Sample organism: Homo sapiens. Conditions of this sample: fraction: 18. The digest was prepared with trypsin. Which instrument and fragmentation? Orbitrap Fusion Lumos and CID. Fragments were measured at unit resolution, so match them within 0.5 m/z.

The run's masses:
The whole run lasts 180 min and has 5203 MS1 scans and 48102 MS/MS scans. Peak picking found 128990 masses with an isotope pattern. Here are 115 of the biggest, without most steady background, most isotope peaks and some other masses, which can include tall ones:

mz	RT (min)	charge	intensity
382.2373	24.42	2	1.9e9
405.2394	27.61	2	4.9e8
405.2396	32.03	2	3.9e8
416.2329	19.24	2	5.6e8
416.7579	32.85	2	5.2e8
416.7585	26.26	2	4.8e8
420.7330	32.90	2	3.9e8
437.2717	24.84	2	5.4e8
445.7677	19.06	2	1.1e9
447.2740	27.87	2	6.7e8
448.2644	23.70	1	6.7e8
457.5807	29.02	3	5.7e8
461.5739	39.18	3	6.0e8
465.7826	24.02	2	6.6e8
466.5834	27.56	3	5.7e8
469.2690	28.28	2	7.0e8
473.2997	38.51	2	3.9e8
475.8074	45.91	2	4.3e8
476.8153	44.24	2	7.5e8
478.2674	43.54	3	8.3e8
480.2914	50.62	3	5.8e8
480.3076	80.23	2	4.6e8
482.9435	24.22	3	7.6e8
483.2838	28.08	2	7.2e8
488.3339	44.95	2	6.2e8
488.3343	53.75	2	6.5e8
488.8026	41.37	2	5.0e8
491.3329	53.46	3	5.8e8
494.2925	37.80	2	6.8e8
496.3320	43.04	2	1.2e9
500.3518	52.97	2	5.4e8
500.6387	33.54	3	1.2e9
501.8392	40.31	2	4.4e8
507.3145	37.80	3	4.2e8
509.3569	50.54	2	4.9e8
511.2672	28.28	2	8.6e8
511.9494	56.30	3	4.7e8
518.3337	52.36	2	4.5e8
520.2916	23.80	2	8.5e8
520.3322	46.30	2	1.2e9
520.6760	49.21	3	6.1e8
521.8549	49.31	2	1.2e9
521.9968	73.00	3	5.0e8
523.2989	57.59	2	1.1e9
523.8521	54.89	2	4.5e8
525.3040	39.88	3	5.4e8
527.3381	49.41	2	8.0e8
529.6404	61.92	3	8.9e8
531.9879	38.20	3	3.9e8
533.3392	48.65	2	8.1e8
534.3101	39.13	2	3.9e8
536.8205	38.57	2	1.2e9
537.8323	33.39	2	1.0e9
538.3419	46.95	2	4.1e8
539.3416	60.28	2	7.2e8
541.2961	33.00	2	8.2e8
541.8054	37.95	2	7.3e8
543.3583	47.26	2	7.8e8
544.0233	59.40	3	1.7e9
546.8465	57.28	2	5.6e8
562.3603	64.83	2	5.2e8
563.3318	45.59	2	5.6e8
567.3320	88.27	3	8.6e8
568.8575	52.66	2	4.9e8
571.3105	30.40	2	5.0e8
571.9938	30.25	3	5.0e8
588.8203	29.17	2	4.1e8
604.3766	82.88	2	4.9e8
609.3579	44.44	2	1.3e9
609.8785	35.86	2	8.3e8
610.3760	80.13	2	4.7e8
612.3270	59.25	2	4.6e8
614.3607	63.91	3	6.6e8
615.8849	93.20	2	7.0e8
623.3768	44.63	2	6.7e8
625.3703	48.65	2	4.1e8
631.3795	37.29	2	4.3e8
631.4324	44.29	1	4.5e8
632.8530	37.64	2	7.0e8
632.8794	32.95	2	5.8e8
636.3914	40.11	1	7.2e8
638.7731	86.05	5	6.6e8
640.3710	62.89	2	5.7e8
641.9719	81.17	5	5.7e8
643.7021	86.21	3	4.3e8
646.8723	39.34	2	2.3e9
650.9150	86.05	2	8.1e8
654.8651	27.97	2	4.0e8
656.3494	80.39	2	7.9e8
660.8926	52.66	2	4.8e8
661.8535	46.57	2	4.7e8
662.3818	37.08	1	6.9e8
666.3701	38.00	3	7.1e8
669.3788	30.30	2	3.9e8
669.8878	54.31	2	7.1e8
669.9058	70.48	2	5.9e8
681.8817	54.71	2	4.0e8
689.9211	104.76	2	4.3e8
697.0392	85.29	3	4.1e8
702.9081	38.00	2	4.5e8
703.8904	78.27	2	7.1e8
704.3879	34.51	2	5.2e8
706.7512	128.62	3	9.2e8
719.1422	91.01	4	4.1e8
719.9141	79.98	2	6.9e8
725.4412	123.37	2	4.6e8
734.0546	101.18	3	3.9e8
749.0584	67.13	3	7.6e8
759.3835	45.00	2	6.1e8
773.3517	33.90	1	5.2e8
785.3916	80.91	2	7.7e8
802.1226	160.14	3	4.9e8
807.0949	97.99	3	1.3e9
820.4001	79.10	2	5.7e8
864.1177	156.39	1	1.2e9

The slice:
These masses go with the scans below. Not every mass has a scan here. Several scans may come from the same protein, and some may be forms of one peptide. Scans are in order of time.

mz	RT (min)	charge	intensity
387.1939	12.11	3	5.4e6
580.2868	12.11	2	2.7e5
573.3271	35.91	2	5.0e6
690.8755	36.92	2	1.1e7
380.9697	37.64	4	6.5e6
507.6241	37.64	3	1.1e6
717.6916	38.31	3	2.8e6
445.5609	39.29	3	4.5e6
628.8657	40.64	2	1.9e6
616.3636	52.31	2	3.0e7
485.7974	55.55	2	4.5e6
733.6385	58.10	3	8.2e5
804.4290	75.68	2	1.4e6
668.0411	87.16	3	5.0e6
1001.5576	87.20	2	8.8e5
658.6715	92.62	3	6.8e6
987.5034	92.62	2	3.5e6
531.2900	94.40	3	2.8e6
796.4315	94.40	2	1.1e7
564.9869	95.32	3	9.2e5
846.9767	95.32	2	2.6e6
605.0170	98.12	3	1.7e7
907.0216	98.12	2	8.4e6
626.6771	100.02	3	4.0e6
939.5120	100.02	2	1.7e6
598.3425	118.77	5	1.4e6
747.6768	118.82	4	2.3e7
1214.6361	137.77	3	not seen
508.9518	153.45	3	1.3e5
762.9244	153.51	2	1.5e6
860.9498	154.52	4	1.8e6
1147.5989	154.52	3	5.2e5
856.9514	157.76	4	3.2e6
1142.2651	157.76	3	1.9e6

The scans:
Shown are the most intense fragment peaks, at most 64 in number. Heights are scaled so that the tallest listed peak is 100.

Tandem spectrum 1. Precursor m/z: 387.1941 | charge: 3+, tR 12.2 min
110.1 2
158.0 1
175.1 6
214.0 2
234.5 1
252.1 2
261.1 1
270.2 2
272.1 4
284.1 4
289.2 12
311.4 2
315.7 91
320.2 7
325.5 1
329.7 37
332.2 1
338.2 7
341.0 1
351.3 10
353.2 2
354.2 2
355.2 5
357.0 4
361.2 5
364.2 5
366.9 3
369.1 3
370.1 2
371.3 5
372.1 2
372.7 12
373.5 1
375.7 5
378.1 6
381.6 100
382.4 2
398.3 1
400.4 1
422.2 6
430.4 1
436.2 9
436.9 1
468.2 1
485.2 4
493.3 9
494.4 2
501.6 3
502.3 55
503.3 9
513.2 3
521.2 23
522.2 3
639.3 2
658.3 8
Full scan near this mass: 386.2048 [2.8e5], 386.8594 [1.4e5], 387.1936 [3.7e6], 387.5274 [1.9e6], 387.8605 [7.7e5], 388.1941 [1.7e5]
Peak identities:
- y1+ +R, 175.1
- y2+ +N, 289.2
- y4+ +NV, 502.3
- y5++ +H, 320.2
- b1+ +(+229.16)-M, 361.2
- b2+ +C(+57.02), 521.2
- b3+ +H, 658.3
- b3++, 329.7
- b5++ +NV, 436.2
- y2-NH3+, 272.1
- y3-NH3+, 371.3
- a2+ or b6++, 493.3
- parent-H2O+++, 381.6
- H immonium, 110.1
- b2+ M+1, 522.2
Match: (+229.16)-MC(+57.02)HNVNR (prob. 98%)
From: GMP synthase [glutamine-hydrolyzing] (GMPS, P49915)

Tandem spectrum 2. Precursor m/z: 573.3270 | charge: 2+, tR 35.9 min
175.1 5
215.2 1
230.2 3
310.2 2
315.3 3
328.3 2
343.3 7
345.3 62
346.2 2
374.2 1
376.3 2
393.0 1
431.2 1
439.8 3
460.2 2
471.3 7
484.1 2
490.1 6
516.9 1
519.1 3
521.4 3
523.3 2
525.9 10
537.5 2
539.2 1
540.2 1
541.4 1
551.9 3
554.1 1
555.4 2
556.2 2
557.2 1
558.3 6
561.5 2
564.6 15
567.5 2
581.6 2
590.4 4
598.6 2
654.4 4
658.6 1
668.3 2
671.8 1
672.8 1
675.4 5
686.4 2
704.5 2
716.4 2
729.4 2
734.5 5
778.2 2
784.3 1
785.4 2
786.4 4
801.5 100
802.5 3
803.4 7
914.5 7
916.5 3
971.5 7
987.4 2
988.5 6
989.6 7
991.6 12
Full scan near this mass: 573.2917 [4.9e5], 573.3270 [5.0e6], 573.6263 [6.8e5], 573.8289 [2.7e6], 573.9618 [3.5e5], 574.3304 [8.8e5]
Peak identities:
- y1+ +R, 175.1
- y3+ +LG, 345.3
- y6+ +SQD, 675.4
- y7+ +Q, 803.4
- b1+ +(+229.16)-L, 343.3
- b2+ +Q, 471.3
- b3+ +S, 558.3
- b4+ +Q, 686.4
- b5+ +D, 801.5
- b6+ +L, 914.5
- b7+ +G, 971.5
- y7-H2O+, 785.4
- y7-NH3+, 786.4
- a1+, 315.3
- parent-H2O++, 564.6
- b5+ M+1, 802.5
Match: (+229.16)-LQSQDLGR (prob. 99%)
From: Spectrin beta chain, non-erythrocytic 2 (SPTBN2, O15020)

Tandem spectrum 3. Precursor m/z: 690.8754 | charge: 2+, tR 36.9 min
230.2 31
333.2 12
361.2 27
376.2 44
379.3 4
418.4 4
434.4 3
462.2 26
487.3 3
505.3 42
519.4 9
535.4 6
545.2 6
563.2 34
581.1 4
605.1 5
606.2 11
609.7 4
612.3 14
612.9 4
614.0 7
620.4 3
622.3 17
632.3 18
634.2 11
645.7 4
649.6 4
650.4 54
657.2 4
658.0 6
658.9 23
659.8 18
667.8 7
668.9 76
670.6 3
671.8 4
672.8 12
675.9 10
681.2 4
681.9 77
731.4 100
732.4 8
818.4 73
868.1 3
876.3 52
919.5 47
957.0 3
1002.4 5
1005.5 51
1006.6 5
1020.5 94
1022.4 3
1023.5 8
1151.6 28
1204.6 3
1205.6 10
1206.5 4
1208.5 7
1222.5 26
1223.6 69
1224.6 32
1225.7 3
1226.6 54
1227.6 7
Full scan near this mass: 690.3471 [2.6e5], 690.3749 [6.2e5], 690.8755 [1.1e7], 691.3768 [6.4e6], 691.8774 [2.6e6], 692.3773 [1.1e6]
Peak identities:
- y1+ +K(+229.16), 376.2
- y2+ +E, 505.3
- y3+ +E, 634.2
- y4+ +P, 731.4
- y5+ +S, 818.4
- y6+ +T, 919.5
- y7+ +T, 1020.5
- b1+ +(+229.16)-M, 361.2
- b2+ +T, 462.2
- b3+ +T, 563.2
- b4+ +S, 650.4
- b6+ +PE, 876.3
- b7+ +E, 1005.5
- y2-H2O+, 487.3
- y7-H2O+, 1002.4
- b3-H2O+, 545.2
- b4-H2O+, 632.3
- a1+, 333.2
- a3+, 535.4
- a4+, 622.3
- parent-H2O++, 681.9
- y4+ M+1, 732.4
- b7+ M+1, 1006.6
Match: (+229.16)-MTTSPEEK(+229.16) (prob. 99%)
From: GMP synthase [glutamine-hydrolyzing] (GMPS, P49915)

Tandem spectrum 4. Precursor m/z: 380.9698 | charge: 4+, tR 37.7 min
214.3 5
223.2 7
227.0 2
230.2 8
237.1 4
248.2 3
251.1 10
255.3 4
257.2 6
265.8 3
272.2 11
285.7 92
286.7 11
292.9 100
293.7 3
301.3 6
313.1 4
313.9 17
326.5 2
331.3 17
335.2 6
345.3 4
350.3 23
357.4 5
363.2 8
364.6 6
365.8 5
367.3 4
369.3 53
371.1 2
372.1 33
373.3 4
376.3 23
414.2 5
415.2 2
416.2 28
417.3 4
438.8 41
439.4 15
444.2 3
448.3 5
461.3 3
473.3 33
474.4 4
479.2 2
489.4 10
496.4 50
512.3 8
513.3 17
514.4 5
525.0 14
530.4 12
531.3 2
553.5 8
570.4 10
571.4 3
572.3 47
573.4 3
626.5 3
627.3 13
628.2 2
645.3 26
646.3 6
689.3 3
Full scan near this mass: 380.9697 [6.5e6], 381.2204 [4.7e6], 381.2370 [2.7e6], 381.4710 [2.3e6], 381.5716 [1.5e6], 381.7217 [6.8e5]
Peak identities:
- y1+ +K(+229.16), 376.3
- y2+ +H, 513.3
- y3+ +I, 626.5
- y3++, 313.9
- y5++ +IH, 438.8
- y5+++, 292.9
- y6++ +D, 496.4
- y6+++, 331.3
- y7++ +G, 525.0
- y7+++, 350.3
- y8+++ +G, 369.3
- b1+ +(+229.16)-A, 301.3
- b2+ +D, 416.2
- b3+ +G, 473.3
- b4+ +G, 530.4
- b5+ +D, 645.3
- b4-H2O+, 512.3
- b5-H2O+, 627.3
- b2+ M+1, 417.3
- b3+ M+1, 474.4
- y2+ M+1, 514.4
- b4+ M+1, 531.3
- b5-H2O+ M+1, 628.2
- b5+ M+1, 646.3
Match: (+229.16)-ADGGDIHIHK(+229.16) (prob. 99%)
From: Uncharacterized protein KIAA0930 (KIAA0930, Q6ICG6)

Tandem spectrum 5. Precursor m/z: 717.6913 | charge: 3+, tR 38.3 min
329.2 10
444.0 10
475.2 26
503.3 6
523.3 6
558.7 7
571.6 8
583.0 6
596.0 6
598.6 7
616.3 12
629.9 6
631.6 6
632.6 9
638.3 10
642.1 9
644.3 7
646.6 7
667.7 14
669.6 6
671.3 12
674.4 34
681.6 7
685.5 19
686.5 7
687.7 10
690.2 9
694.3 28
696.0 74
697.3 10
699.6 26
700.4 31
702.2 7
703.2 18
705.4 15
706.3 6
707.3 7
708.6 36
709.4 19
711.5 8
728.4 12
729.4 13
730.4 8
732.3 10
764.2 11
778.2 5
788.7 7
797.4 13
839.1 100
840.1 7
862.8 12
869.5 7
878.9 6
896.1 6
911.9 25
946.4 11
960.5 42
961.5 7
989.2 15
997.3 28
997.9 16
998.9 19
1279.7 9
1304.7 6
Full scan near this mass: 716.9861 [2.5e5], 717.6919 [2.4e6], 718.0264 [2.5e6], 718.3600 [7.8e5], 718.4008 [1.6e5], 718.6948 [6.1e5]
Peak identities:
- y4+, 475.2
- y7+ +SSD, 764.2
- y12++, 711.5
- y15++ +SSQ, 862.8
- y16++ +V, 911.9
- b1+ +(+229.16)-V, 329.2
- b6++, 444.0
- b9++ +PFQ, 629.9
- b10++ +E, 694.3
- b13++ +SSD, 839.1
- b14++ +N, 896.1
- b15++ +E, 960.5
- b16++ +G, 989.2
- b6-NH3+, 869.5
- b10-H2O++, 685.5
Match: (+229.16)-VVSSQRPFQESSDNEGR (prob. 99%)
From: E3 ubiquitin-protein ligase MARCHF7 (MARCHF7, Q9H992)

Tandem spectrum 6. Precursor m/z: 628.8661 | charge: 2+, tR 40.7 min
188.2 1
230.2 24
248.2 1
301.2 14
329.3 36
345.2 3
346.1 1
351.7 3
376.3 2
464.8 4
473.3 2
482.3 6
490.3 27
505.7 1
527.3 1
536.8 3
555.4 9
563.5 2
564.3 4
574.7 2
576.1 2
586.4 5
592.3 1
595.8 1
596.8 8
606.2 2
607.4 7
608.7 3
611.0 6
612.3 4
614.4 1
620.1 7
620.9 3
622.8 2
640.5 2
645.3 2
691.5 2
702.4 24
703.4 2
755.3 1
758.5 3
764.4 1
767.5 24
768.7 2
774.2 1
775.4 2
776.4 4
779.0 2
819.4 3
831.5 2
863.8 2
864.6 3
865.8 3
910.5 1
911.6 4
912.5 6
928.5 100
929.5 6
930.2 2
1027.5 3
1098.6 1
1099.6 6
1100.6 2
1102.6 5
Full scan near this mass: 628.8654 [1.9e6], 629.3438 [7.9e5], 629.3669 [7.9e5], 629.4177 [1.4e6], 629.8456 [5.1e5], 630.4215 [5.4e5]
Peak identities:
- y1+ +K(+229.16), 376.3
- y2+ +N, 490.3
- y4+ +PD, 702.4
- y4++, 351.7
- y6+ +PE, 928.5
- y6++, 464.8
- b1+ +(+229.16)-V, 329.3
- b3+ +PE, 555.4
- b5+ +PD, 767.5
- y2-NH3+, 473.3
- y6-NH3+, 911.6
- a1+, 301.2
- y4+ M+1, 703.4
- y6+ M+1, 929.5
Match: (+229.16)-VPEPDNK(+229.16) (prob. 95%)
From: DNA topoisomerase 1 (TOP1, P11387)

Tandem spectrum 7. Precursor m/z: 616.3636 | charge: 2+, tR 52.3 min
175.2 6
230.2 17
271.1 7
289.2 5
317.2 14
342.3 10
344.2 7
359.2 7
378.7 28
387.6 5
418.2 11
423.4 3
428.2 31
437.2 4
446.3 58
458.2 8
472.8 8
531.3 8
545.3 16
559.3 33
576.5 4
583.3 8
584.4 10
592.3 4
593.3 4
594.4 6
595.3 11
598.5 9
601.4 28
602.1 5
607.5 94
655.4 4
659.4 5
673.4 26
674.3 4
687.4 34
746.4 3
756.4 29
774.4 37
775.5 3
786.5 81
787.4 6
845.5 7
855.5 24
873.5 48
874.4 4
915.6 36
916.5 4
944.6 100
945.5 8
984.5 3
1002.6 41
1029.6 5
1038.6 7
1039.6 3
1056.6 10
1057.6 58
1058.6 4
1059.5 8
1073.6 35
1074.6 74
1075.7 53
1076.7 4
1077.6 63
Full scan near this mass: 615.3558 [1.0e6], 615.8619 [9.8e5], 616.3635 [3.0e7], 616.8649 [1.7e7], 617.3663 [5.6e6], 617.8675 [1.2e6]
Peak identities:
- y1+ +R, 175.2
- y3+ +AL, 359.2
- y5+ +SV, 545.3
- y6+ +Q, 673.4
- y7+ +I, 786.5
- y8+ +E, 915.6
- b1+ +(+229.16)-S, 317.2
- b2+ +E, 446.3
- b3+ +I, 559.3
- b4+ +Q, 687.4
- b5+ +S, 774.4
- b6+ +V, 873.5
- b7+ +A, 944.6
- b8+ +L, 1057.6
- y2-NH3+, 271.1
- y3-NH3+, 342.3
- y6-H2O+, 655.4
- b2-H2O+, 428.2
- b5-H2O+, 756.4
- b6-H2O+, 855.5
- a1+, 289.2
- a2+, 418.2
- a3+, 531.3
- a4+, 659.4
- a5+, 746.4
- a6+, 845.5
- a8+, 1029.6
- parent-H2O++, 607.5
- y6+ M+1, 674.3
- b5+ M+1, 775.5
- y7+ M+1, 787.4
- b6+ M+1, 874.4
- y8+ M+1, 916.5
- b7+ M+1, 945.5
- b8+ M+1, 1058.6
Match: (+229.16)-SEIQSVALR (prob. 99%)
From: tRNA (32-2'-O)-methyltransferase regulator THADA (THADA, Q6YHU6)

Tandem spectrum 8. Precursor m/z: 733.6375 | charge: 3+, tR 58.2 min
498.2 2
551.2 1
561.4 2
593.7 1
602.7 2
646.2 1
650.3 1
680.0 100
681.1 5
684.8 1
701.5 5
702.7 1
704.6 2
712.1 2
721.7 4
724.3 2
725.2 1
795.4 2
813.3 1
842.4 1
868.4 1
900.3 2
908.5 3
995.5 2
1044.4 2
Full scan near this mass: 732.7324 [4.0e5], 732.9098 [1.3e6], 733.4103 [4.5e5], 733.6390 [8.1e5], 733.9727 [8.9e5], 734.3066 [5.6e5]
Peak identities:
- y9+, 1044.4
- y10++ +C(+57.02), 602.7
- b5+, 908.5
Match: (+229.16)-YLEC(+57.02)ISC(+57.02)GSSDM(+15.99)SC(+57.02)ER (prob. 90%)
From: Urokinase plasminogen activator surface receptor (PLAUR, Q03405)

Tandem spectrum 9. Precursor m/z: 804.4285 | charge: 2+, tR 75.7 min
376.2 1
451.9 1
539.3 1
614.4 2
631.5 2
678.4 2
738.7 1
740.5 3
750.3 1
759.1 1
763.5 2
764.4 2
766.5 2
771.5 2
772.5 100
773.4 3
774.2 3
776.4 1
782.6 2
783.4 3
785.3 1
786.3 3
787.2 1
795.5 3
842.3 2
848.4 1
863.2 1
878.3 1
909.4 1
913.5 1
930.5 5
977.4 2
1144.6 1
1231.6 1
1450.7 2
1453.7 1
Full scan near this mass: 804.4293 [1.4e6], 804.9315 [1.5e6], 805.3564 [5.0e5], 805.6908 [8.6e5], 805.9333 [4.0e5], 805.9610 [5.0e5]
Peak identities:
- y8+, 930.5
- b4+, 678.4
- y5-NH3+, 614.4
- y7-NH3+, 842.3
- parent-H2O++, 795.5
Match: (+229.16)-M(+15.99)SVDAVEIETLR (prob. 90%)
From: General transcription factor II-I (GTF2I, P78347)

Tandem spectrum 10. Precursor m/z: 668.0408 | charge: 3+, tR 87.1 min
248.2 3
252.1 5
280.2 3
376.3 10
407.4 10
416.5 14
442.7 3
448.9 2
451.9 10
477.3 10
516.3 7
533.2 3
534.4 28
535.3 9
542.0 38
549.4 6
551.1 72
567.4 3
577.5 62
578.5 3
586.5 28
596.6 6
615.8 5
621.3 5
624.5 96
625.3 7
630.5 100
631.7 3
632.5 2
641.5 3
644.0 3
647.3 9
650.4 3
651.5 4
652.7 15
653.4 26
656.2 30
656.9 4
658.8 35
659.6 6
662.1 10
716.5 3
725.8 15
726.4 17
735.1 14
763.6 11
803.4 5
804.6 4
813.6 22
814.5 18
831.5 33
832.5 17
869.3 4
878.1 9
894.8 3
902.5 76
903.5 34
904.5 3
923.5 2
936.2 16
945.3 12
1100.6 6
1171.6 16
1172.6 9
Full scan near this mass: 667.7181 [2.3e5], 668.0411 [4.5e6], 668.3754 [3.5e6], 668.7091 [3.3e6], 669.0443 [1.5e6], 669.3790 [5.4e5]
Peak identities:
- y1+ +K(+229.16), 376.3
- y2+ +T, 477.3
- y3+ +G, 534.4
- y4+ +L, 647.3
- y6+ +PS, 831.5
- y6++, 416.5
- y7++ +A, 451.9
- y11++, 656.9
- b5+, 803.4
- b9+, 1171.6
- b9++, 586.5
- b12++ +PSL, 735.1
- b13++ +G, 763.6
- y3-H2O+, 516.3
- y5-H2O+, 716.5
- b9-H2O++, 577.5
- b8-H2O++ or y9-H2O++, 542.0
- y9++ or b8++, 551.1
- b6+ or y7+, 902.5
- parent-H2O+++, 662.1
- y3+ M+1, 535.3
- y6+ M+1, 832.5
- b9+ M+1, 1172.6
Match: (+229.16)-TEDDLVPTAPSLGTK(+229.16) (prob. 98%)
From: Dual adapter for phosphotyrosine and 3-phosphotyrosine and 3-phosphoinositide (DAPP1, Q9UN19)

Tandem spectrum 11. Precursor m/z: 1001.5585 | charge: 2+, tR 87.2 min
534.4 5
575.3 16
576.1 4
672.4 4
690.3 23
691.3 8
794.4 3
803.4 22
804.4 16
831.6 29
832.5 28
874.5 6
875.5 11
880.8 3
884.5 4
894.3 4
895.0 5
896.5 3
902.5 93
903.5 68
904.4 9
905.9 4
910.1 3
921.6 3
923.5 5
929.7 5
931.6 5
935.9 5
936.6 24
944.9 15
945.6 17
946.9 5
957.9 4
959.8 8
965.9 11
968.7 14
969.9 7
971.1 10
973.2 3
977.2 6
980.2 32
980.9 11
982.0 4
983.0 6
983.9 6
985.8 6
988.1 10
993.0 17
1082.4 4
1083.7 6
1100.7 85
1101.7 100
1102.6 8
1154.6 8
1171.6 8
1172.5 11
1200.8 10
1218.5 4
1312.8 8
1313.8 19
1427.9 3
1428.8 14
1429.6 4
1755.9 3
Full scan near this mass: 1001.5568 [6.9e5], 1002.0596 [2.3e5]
Same neutral mass as scan 10, at another charge and at about the same time. Shared peaks include that scan's b5+, b9+, y3+ and y6+.
Peak identities:
- y3+ +GTK(+229.16), 534.4
- y6+ +PSL, 831.6
- y9+ +PTA, 1100.7
- y11+ +LV, 1312.8
- y12+ +D, 1427.9
- b3+ +(+229.16)-TED, 575.3
- b4+ +D, 690.3
- b5+ +L, 803.4
- b9+, 1171.6
- b4-H2O+, 672.4
- b9-NH3+, 1154.6
- a6+, 874.5
- b6+ or y7+, 902.5
- b3+ M+1, 576.1
- b4+ M+1, 691.3
Match: (+229.16)-TEDDLVPTAPSLGTK(+229.16) (prob. 99%)
From: Dual adapter for phosphotyrosine and 3-phosphotyrosine and 3-phosphoinositide (DAPP1, Q9UN19)

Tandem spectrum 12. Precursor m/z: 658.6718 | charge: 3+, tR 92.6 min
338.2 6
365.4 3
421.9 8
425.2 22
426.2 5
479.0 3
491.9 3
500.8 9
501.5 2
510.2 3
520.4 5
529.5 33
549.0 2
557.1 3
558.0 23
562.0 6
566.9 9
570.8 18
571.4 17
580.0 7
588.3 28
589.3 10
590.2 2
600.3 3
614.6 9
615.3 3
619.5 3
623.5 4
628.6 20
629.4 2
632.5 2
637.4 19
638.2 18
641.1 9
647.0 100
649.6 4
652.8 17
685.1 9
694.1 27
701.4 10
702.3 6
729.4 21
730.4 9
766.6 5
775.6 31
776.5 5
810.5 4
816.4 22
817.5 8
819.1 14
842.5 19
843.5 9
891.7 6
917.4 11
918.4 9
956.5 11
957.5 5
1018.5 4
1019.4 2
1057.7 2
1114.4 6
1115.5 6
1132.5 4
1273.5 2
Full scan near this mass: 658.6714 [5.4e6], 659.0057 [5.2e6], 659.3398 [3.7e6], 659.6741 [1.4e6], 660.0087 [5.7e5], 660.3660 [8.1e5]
Peak identities:
- y2+ +YR, 338.2
- y3+ +S, 425.2
- y4+ +Y, 588.3
- y5+ +L, 701.4
- y6+ +D, 816.4
- y7+ +T, 917.4
- y8+ +T, 1018.5
- y9+ +N, 1132.5
- y9++, 566.9
- y10++ +L, 623.5
- b3+ +(+229.16)-LQE, 600.3
- b4+ +E, 729.4
- b5+ +L, 842.5
- b6+ +N, 956.5
- b7+ +T, 1057.7
- b7++, 529.5
- b8++ +T, 580.0
- b9+ +D, 1273.5
- b9++, 637.4
- b10++ +L, 694.1
- b11++ +Y, 775.6
- b12++ +S, 819.1
- y8-H2O++, 500.8
- y9-H2O++, 558.0
- b7-H2O++, 520.4
- b8-H2O++, 570.8
- b9-H2O++, 628.6
- b10-H2O++, 685.1
- parent-H2O+++, 652.8
- y3+ M+1, 426.2
- y4+ M+1, 589.3
- y5+ M+1, 702.3
- b4+ M+1, 730.4
- y6+ M+1, 817.5
- b5+ M+1, 843.5
- y7+ M+1, 918.4
- b6+ M+1, 957.5
- y8+ M+1, 1019.4
Match: (+229.16)-LQEELNTTDLYSYR (prob. 99%)
From: tRNA (32-2'-O)-methyltransferase regulator THADA (THADA, Q6YHU6)

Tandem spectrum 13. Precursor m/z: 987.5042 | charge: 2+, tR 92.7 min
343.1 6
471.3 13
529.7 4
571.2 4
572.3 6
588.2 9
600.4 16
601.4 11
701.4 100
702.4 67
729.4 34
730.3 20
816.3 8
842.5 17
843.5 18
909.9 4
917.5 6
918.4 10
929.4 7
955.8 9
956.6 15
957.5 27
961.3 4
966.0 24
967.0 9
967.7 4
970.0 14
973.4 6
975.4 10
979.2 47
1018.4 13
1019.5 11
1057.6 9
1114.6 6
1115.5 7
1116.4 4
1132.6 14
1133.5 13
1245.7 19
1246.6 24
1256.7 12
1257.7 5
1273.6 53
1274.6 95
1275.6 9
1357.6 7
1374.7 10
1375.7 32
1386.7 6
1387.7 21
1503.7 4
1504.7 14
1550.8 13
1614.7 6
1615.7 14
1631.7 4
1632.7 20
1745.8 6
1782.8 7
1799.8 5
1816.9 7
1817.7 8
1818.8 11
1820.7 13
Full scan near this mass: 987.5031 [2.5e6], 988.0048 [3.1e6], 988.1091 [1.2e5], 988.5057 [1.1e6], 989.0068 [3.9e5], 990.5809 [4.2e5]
Same neutral mass as scan 12, at another charge and at about the same time. The peaks in common include that scan's b7+, b9+, y4+, y5+, y6+, y7+, y8+ and y9+.
Peak identities:
- y4+, 588.2
- y5+ +L, 701.4
- y6+ +D, 816.3
- y7+ +T, 917.5
- y8+ +T, 1018.4
- y9+ +N, 1132.6
- y10+ +L, 1245.7
- y11+ +E, 1374.7
- y12+ +E, 1503.7
- y13+ +Q, 1631.7
- b1+ +(+229.16)-L, 343.1
- b2+ +Q, 471.3
- b3+ +E, 600.4
- b4+ +E, 729.4
- b5+ +L, 842.5
- b6+ +N, 956.6
- b7+ +T, 1057.6
- b9+ +TD, 1273.6
- b10+ +L, 1386.7
- b13+ +YSY, 1799.8
- y4-NH3+, 571.2
- y9-H2O+, 1114.6
- y9-NH3+, 1115.5
- y11-NH3+, 1357.6
- y13-NH3+, 1614.7
- b9-NH3+, 1256.7
- b13-NH3+, 1782.8
- a3+, 572.3
- b4+ M+1, 730.3
- y9-NH3+ M+1, 1116.4
- b9-NH3+ M+1, 1257.7
Match: (+229.16)-LQEELNTTDLYSYR (prob. 99%)
From: tRNA (32-2'-O)-methyltransferase regulator THADA (THADA, Q6YHU6)

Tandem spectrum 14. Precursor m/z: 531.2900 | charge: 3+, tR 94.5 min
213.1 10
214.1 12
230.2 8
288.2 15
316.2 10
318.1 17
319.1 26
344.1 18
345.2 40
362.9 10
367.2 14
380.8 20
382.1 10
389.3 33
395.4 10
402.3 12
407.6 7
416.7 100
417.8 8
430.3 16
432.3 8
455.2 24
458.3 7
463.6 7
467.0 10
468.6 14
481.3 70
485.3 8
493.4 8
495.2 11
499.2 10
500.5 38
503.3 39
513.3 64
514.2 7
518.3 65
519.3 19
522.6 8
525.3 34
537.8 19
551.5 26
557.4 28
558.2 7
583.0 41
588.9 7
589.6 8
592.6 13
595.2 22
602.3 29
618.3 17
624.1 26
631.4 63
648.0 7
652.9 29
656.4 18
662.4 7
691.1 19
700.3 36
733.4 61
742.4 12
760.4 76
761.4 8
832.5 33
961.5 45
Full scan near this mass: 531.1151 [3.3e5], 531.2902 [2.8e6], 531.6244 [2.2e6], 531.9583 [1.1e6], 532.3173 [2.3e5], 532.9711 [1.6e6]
Peak identities:
- y2+ +LR, 288.2
- y3+ +T, 389.3
- y4+ +E, 518.3
- y5+ +I, 631.4
- y5++, 316.2
- y6+ +E, 760.4
- y6++, 380.8
- y7++ +V, 430.3
- b4+, 662.4
- b5+ +A, 733.4
- b6+ +V, 832.5
- b6++, 416.7
- b7+ +E, 961.5
- b7++, 481.3
- b8++ +I, 537.8
- b9++ +E, 602.3
- b10++ +T, 652.9
- y6-H2O+, 742.4
- b6-H2O++, 407.6
- parent-H2O+++, 525.3
- y6+ M+1, 761.4
Match: (+229.16)-MSVDAVEIETLR (prob. 99%)
From: General transcription factor II-I (GTF2I, P78347)

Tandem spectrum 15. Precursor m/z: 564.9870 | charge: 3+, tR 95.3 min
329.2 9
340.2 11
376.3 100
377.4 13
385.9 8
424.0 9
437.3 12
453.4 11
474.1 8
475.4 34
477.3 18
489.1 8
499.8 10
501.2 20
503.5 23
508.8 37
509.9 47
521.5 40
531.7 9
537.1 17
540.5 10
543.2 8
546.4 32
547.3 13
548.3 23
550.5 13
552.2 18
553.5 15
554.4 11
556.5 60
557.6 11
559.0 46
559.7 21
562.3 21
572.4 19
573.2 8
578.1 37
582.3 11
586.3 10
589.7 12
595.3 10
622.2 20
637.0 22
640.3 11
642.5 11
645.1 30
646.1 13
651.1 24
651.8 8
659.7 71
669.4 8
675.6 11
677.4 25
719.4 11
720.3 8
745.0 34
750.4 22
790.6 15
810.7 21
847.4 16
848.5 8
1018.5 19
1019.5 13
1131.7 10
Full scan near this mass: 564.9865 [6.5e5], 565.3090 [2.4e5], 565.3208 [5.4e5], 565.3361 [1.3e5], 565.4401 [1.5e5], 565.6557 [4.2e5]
Peak identities:
- y1+ +K(+229.16), 376.3
- y2+ +W, 562.3
- y3+ +L, 675.6
- y5++ +GN, 424.0
- b1+ +(+229.16)-V, 329.2
- b3+ +QD, 572.4
- b4+ +F, 719.4
- b5+ +Q, 847.4
- b7+ +GN, 1018.5
- b7++, 509.9
- b8+ +L, 1131.7
- b9++ +W, 659.7
- parent-H2O+++, 559.0
- y1+ M+1, 377.4
- b3+ M+1, 573.2
- b5+ M+1, 848.5
- b7+ M+1, 1019.5
Match: (+229.16)-VQDFQGNLWK(+229.16) (prob. 99%)
From: tRNA (32-2'-O)-methyltransferase regulator THADA (THADA, Q6YHU6)

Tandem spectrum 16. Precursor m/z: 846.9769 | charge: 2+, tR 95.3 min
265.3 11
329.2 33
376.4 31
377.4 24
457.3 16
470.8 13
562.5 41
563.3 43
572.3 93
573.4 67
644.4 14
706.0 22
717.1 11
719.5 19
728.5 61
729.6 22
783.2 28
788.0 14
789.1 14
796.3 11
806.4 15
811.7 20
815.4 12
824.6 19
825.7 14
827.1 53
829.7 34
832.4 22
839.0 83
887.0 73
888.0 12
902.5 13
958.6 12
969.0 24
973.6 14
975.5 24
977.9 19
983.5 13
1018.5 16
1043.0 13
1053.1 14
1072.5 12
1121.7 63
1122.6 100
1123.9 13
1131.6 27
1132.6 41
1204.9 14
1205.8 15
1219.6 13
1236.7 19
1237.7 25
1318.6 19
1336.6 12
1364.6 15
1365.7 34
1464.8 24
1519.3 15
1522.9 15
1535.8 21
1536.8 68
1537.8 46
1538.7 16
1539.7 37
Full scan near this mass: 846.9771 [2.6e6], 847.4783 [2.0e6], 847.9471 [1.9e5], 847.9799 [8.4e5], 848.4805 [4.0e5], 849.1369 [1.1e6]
The same neutral mass as scan 15, at another charge and at about the same time. Recurring here: scan 15's b1+, b3+, b4+, b7+, b8+, y1+ and y2+.
Peak identities:
- y1+ +K(+229.16), 376.4
- y2+ +W, 562.5
- y7+, 1121.7
- y8+ +D, 1236.7
- y9+ +Q, 1364.6
- b1+ +(+229.16)-V, 329.2
- b2+ +Q, 457.3
- b3+ +D, 572.3
- b4+ +F, 719.5
- b7+ +QGN, 1018.5
- b8+ +L, 1131.6
Match: (+229.16)-VQDFQGNLWK(+229.16) (prob. 99%)
From: tRNA (32-2'-O)-methyltransferase regulator THADA (THADA, Q6YHU6)

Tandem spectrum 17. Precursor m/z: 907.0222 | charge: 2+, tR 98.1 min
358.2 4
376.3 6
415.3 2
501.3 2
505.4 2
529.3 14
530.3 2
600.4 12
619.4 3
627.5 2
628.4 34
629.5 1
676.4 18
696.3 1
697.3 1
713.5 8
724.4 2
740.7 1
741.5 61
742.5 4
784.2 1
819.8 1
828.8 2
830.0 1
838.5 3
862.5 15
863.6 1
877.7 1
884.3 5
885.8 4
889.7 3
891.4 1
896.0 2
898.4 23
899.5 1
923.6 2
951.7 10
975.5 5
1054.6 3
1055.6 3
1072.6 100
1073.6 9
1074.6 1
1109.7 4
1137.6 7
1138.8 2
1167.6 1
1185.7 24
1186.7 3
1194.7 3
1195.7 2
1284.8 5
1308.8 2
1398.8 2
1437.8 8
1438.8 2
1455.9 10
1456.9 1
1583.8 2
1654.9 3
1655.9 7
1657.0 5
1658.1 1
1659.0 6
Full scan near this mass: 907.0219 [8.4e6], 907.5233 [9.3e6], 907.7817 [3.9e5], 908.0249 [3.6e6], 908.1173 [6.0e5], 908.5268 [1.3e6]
Peak identities:
- y1+ +K(+229.16), 376.3
- y2+ +E, 505.4
- y3+ +N, 619.4
- y4+ +G, 676.4
- y5+ +W, 862.5
- y6+ +L, 975.5
- y7+ +P, 1072.6
- y8+ +L, 1185.7
- y9+ +V, 1284.8
- y10+ +N, 1398.8
- y11+ +G, 1455.9
- b1+ +(+229.16)-Q, 358.2
- b2+ +G, 415.3
- b3+ +N, 529.3
- b4+ +V, 628.4
- b5+ +L, 741.5
- b6+ +P, 838.5
- b7+ +L, 951.7
- b8+ +W, 1137.6
- b9+ +G, 1194.7
- b10+ +N, 1308.8
- b11+ +E, 1437.8
- y7-H2O+, 1054.6
- y7-NH3+, 1055.6
- b5-NH3+, 724.4
- a3+, 501.3
- a4+, 600.4
- a5+, 713.5
- a7+, 923.6
- a8+, 1109.7
- b3+ M+1, 530.3
- b4+ M+1, 629.5
- b5+ M+1, 742.5
- y5+ M+1, 863.6
- y7+ M+1, 1073.6
- b8+ M+1, 1138.8
- y8+ M+1, 1186.7
- b9+ M+1, 1195.7
- y11+ M+1, 1456.9
Match: (+229.16)-QGNVLPLWGNEK(+229.16) (prob. 99%)
From: Pre-mRNA-splicing factor 38B (PRPF38B, Q5VTL8)

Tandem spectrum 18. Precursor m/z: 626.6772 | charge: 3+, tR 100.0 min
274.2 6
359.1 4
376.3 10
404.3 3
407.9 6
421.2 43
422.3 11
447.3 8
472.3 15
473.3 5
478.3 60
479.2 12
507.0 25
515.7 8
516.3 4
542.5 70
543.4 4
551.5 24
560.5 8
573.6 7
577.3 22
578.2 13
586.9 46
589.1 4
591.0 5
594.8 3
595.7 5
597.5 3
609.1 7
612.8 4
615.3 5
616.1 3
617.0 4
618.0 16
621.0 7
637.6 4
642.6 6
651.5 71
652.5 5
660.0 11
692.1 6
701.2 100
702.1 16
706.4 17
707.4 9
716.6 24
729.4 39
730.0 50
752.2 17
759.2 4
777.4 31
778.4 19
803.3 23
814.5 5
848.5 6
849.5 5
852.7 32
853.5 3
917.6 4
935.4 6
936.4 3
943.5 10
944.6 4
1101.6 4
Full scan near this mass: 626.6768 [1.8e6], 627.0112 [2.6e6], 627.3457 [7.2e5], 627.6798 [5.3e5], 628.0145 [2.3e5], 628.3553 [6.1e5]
Peak identities:
- y2+ +VR, 274.2
- y3+ +F, 421.2
- y4+ +G, 478.3
- y5+ +V, 577.3
- y6+ +E, 706.4
- y7+ +A, 777.4
- y8+ +A, 848.5
- y9+ +S, 935.4
- b1+ +(+229.16)-E, 359.1
- b5+, 814.5
- b6+ +E, 943.5
- b6++, 472.3
- b7++ +S, 515.7
- b8+ +A, 1101.6
- b8++, 551.5
- b9++ +A, 586.9
- b10++ +E, 651.5
- b11++ +V, 701.2
- b12++ +G, 729.4
- b13++ +F, 803.3
- b14++ +V, 852.7
- y3-NH3+, 404.3
- b7-H2O++, 507.0
- b8-H2O++, 542.5
- y3+ M+1, 422.3
- y4+ M+1, 479.2
- y6+ M+1, 707.4
- y7+ M+1, 778.4
- y9+ M+1, 936.4
- b6+ M+1, 944.6
Match: (+229.16)-ETLQLESAAEVGFVR (prob. 99%)
From: DNA mismatch repair protein Msh2 (MSH2, P43246)

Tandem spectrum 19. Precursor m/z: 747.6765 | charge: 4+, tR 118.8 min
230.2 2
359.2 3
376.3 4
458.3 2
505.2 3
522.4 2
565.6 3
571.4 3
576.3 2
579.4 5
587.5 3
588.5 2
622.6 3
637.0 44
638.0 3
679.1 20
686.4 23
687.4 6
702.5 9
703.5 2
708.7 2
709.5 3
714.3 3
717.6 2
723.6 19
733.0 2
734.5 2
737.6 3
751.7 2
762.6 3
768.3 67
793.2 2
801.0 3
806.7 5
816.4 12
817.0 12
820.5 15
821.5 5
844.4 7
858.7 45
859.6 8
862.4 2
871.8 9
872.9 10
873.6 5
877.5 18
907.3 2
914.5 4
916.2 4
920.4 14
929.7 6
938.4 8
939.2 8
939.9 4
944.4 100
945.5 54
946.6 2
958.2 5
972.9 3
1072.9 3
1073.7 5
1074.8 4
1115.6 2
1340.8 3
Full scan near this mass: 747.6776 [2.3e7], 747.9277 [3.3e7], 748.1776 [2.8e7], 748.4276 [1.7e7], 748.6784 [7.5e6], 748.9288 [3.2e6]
Peak identities:
- y1+ +K(+229.16), 376.3
- y2+ +E, 505.2
- y3+ +A, 576.3
- y4+ +F, 723.6
- y5+ +P, 820.5
- y7+ +PR, 1073.7
- y9++ +LG, 622.6
- y10++ +L, 679.1
- y12++ +VE, 793.2
- y13++ +M, 858.7
- y14++ +D, 916.2
- y16+++ +K(+229.16)N, 768.3
- y19+++ +VLD, 877.5
- b2+ +(+229.16)-EV, 458.3
- b3+ +L, 571.4
- b4+ +D, 686.4
- b5++ +K(+229.16), 522.4
- b6++ +N, 579.4
- b7++ +D, 637.0
- b8++ +M, 702.5
- b10++ +VE, 816.4
- b11++ +L, 872.9
- b12++ +L, 929.7
- b13++ +G, 958.2
- b12-H2O++, 920.4
- b19+++ or y19-NH3+++, 871.8
- b4+ M+1, 687.4
- y5+ M+1, 821.5
- y7+ M+1, 1074.8
Match: (+229.16)-EVLDK(+229.16)NDMVELLGPRPFAEK(+229.16) (prob. 99%)
From: Mitochondrial inner membrane m-AAA protease component AFG3L2 (AFG3L2, Q9Y4W6)

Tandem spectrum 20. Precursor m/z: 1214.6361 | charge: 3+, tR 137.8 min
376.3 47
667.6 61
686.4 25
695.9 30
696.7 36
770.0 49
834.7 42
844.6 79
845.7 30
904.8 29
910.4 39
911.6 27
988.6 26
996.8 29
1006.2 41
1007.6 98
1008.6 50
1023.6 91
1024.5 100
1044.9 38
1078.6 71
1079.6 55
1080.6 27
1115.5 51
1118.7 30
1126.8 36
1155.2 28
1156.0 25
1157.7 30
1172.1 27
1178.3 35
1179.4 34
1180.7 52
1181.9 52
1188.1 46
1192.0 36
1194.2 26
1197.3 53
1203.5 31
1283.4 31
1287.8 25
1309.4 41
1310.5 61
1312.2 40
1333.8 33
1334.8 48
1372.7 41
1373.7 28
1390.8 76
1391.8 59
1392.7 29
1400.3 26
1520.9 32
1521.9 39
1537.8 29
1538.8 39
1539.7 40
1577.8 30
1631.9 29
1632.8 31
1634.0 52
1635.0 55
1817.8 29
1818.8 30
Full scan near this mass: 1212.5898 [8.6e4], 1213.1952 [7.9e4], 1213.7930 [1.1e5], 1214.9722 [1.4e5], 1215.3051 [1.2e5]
Peak identities:
- y1+ +K(+229.16), 376.3
- y6+, 844.6
- y7+ +Y, 1007.6
- y8+ +A, 1078.6
- y11+ +PGT, 1333.8
- y11++, 667.6
- y12+ +G, 1390.8
- y13+ +F, 1537.8
- y18++, 1006.2
- y23++, 1310.5
- b7+, 1023.6
- b10++ +GQY, 686.4
- b12+ +M(+15.99)I, 1631.9
- b14+ +DA, 1817.8
- b16++ +GT, 988.6
- b18++ +EF, 1126.8
- b19++ +G, 1155.2
- b20++ +P, 1203.5
- b27++, 1520.9
- b29++ +LI, 1634.0
- b23-H2O++, 1309.4
- y6+ M+1, 845.7
- y7+ M+1, 1008.6
- y8+ M+1, 1079.6
- y12+ M+1, 1391.8
- b12+ M+1, 1632.8
- b14+ M+1, 1818.8
Match: (+229.16)-INNPELLGQYM(+15.99)IDAGTEFGPGTAYGNALIK(+229.16) (prob. 90%)
From: Endophilin-B1 (SH3GLB1, Q9Y371)

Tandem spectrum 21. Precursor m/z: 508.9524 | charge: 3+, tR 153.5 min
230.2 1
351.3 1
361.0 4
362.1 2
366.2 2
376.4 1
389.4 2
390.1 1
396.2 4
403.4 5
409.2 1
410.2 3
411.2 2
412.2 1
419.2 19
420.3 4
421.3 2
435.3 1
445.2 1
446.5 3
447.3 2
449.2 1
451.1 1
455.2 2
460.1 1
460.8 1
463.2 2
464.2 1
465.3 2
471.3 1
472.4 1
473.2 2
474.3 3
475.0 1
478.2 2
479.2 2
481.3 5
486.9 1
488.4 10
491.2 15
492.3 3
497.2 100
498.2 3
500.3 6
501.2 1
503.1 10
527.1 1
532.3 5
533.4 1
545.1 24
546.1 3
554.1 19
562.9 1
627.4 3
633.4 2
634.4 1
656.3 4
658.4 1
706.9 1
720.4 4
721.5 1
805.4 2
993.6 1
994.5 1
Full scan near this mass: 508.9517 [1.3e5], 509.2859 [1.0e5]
Peak identities:
- y3+ +FPR, 419.2
- y4+ +L, 532.3
- y5+ +T, 633.4
- y6+ +S, 720.4
- y6++, 361.0
- b4+, 805.4
- b6++ +ST, 497.2
- b7++ +L, 554.1
- b8++ +F, 627.4
- b6-H2O++, 488.4
- b7-H2O++, 545.1
- parent-H2O+++, 503.1
- y3+ M+1, 420.3
- y4+ M+1, 533.4
- y6+ M+1, 721.5
Match: (+229.16)-LEWFSTLFPR (prob. 90%)
From: Pre-mRNA-splicing factor 38B (PRPF38B, Q5VTL8)

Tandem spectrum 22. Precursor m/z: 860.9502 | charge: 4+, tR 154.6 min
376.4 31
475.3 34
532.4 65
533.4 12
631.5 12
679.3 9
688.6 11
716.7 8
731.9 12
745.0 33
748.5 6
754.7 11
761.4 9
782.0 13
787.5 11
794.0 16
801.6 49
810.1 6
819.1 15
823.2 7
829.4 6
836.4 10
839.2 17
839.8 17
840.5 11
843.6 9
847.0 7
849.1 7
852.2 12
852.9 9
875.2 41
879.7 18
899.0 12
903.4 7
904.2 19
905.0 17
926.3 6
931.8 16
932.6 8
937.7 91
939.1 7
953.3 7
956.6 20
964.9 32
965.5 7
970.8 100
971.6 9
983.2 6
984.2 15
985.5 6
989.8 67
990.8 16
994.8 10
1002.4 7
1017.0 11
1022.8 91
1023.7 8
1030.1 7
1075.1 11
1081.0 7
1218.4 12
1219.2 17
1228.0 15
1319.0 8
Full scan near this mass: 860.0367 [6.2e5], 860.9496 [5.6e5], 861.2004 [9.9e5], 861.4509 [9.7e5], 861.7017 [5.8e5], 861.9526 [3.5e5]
Peak identities:
- y1+ +K(+229.16), 376.4
- y2+ +V, 475.3
- y3+ +G, 532.4
- y4+ +V, 631.5
- y6+ +GV, 787.5
- y13++, 761.4
- y15++ +GN, 847.0
- b12++, 745.0
- b13++ +L, 801.6
- b14++ +F, 875.2
- b15++ +G, 903.4
- b18++ +NND, 1075.1
- b21++ +M(+15.99)SA, 1228.0
- y3+ M+1, 533.4
Match: (+229.16)-ASPGNLSQFEDILFGNNDM(+15.99)SASIGVVGVK(+229.16) (prob. 90%)
From: DNA mismatch repair protein Msh2 (MSH2, P43246)

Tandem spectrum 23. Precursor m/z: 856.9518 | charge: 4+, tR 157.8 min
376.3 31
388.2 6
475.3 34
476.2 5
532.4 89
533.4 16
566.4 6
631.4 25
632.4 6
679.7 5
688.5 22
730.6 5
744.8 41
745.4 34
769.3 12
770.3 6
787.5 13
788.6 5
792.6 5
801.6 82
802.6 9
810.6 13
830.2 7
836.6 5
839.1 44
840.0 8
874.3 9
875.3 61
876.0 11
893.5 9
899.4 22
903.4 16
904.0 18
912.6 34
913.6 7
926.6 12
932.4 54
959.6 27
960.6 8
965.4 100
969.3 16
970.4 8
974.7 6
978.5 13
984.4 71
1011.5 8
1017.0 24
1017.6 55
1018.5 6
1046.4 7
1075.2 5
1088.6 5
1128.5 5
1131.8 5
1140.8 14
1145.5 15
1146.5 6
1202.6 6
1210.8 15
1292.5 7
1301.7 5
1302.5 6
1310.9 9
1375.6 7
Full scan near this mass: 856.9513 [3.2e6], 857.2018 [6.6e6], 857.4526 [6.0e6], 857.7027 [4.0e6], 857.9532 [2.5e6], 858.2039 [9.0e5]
Against scan 22, the neutral mass is about 15.99 Da lighter. The peaks in common include that scan's b14++, b18++, y1+, y2+, y3+, y4+ and y6+. Shifted by that mass, divided by the ion's charge: scan 22's y15++ to 839.1.
Peak identities:
- y1+ +K(+229.16), 376.3
- y2+ +V, 475.3
- y3+ +G, 532.4
- y4+ +V, 631.4
- y5+ +V, 730.6
- y6+ +G, 787.5
- y10+, 1145.5
- y14++, 810.6
- y15++ +G, 839.1
- y16++ +F, 912.6
- y17++ +L, 969.3
- b2+ +(+229.16)-AS, 388.2
- b6+, 769.3
- b8+ +SQ, 984.4
- b11+ +FED, 1375.6
- b11++, 688.5
- b14++ +ILF, 875.3
- b17++ +GNN, 1017.6
- b18++ +D, 1075.2
- b19++ +M, 1140.8
- b21-H2O++, 1210.8
- b23-H2O++, 1310.9
- b13++ or y14-H2O++, 801.6
- b15++ or y16-H2O++, 903.4
- y2+ M+1, 476.2
- y3+ M+1, 533.4
- y4+ M+1, 632.4
- b6+ M+1, 770.3
- y6+ M+1, 788.6
- y10+ M+1, 1146.5
Match: (+229.16)-ASPGNLSQFEDILFGNNDMSASIGVVGVK(+229.16) (prob. 99%)
From: DNA mismatch repair protein Msh2 (MSH2, P43246)

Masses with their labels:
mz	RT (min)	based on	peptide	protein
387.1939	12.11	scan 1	(+229.16)-MC(+57.02)HNVNR	GMPS
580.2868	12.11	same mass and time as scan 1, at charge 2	(+229.16)-MC(+57.02)HNVNR	GMPS
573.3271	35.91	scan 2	(+229.16)-LQSQDLGR	SPTBN2
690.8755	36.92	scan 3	(+229.16)-MTTSPEEK(+229.16)	GMPS
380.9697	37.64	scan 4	(+229.16)-ADGGDIHIHK(+229.16)	KIAA0930
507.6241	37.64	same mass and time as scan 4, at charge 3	(+229.16)-ADGGDIHIHK(+229.16)	KIAA0930
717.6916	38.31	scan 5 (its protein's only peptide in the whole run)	(+229.16)-VVSSQRPFQESSDNEGR	MARCHF7 (rests on one peptide)
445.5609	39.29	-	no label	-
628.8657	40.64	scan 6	(+229.16)-VPEPDNK(+229.16)	TOP1
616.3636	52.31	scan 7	(+229.16)-SEIQSVALR	THADA
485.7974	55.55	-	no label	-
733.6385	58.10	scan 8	(+229.16)-YLEC(+57.02)ISC(+57.02)GSSDM(+15.99)SC(+57.02)ER	PLAUR
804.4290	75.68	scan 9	(+229.16)-M(+15.99)SVDAVEIETLR	GTF2I
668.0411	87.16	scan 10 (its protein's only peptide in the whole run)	(+229.16)-TEDDLVPTAPSLGTK(+229.16)	DAPP1 (rests on one peptide)
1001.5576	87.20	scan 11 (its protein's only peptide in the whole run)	(+229.16)-TEDDLVPTAPSLGTK(+229.16)	DAPP1 (rests on one peptide)
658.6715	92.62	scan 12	(+229.16)-LQEELNTTDLYSYR	THADA
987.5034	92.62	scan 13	(+229.16)-LQEELNTTDLYSYR	THADA
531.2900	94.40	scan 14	(+229.16)-MSVDAVEIETLR	GTF2I
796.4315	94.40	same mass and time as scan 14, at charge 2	(+229.16)-MSVDAVEIETLR	GTF2I
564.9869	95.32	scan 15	(+229.16)-VQDFQGNLWK(+229.16)	THADA
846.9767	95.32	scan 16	(+229.16)-VQDFQGNLWK(+229.16)	THADA
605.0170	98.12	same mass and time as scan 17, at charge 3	(+229.16)-QGNVLPLWGNEK(+229.16)	PRPF38B
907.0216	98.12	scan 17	(+229.16)-QGNVLPLWGNEK(+229.16)	PRPF38B
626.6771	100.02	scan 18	(+229.16)-ETLQLESAAEVGFVR	MSH2
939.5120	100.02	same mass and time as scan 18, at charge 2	(+229.16)-ETLQLESAAEVGFVR	MSH2
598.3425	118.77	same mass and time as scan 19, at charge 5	(+229.16)-EVLDK(+229.16)NDMVELLGPRPFAEK(+229.16)	AFG3L2
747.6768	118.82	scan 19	(+229.16)-EVLDK(+229.16)NDMVELLGPRPFAEK(+229.16)	AFG3L2
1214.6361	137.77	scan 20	(+229.16)-INNPELLGQYM(+15.99)IDAGTEFGPGTAYGNALIK(+229.16)	SH3GLB1
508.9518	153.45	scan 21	(+229.16)-LEWFSTLFPR	PRPF38B
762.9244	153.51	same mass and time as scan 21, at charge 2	(+229.16)-LEWFSTLFPR	PRPF38B
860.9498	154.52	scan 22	(+229.16)-ASPGNLSQFEDILFGNNDM(+15.99)SASIGVVGVK(+229.16)	MSH2
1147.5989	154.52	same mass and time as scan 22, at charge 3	(+229.16)-ASPGNLSQFEDILFGNNDM(+15.99)SASIGVVGVK(+229.16)	MSH2
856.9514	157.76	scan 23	(+229.16)-ASPGNLSQFEDILFGNNDMSASIGVVGVK(+229.16)	MSH2
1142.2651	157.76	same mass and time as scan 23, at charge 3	(+229.16)-ASPGNLSQFEDILFGNNDMSASIGVVGVK(+229.16)	MSH2

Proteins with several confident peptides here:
- Scans 1 and 3: 2 peptides of GMP synthase [glutamine-hydrolyzing] (GMPS, P49915). These scans cover residues 329-336 and 553-559 of its 693 residues.
- Scans 7, 12, 13, 15 and 16: 3 peptides of tRNA (32-2'-O)-methyltransferase regulator THADA (THADA, Q6YHU6). These scans cover residues 122-135, 208-217 and 1647-1655 of its 1953 residues.
- Scans 17 and 21: 2 peptides of Pre-mRNA-splicing factor 38B (PRPF38B, Q5VTL8). These scans cover residues 43-54 and 211-220 of its 546 residues.
- Scans 18, 22 and 23: 2 peptides of DNA mismatch repair protein Msh2 (MSH2, P43246). These scans cover residues 7-21 and 123-151 of its 934 residues.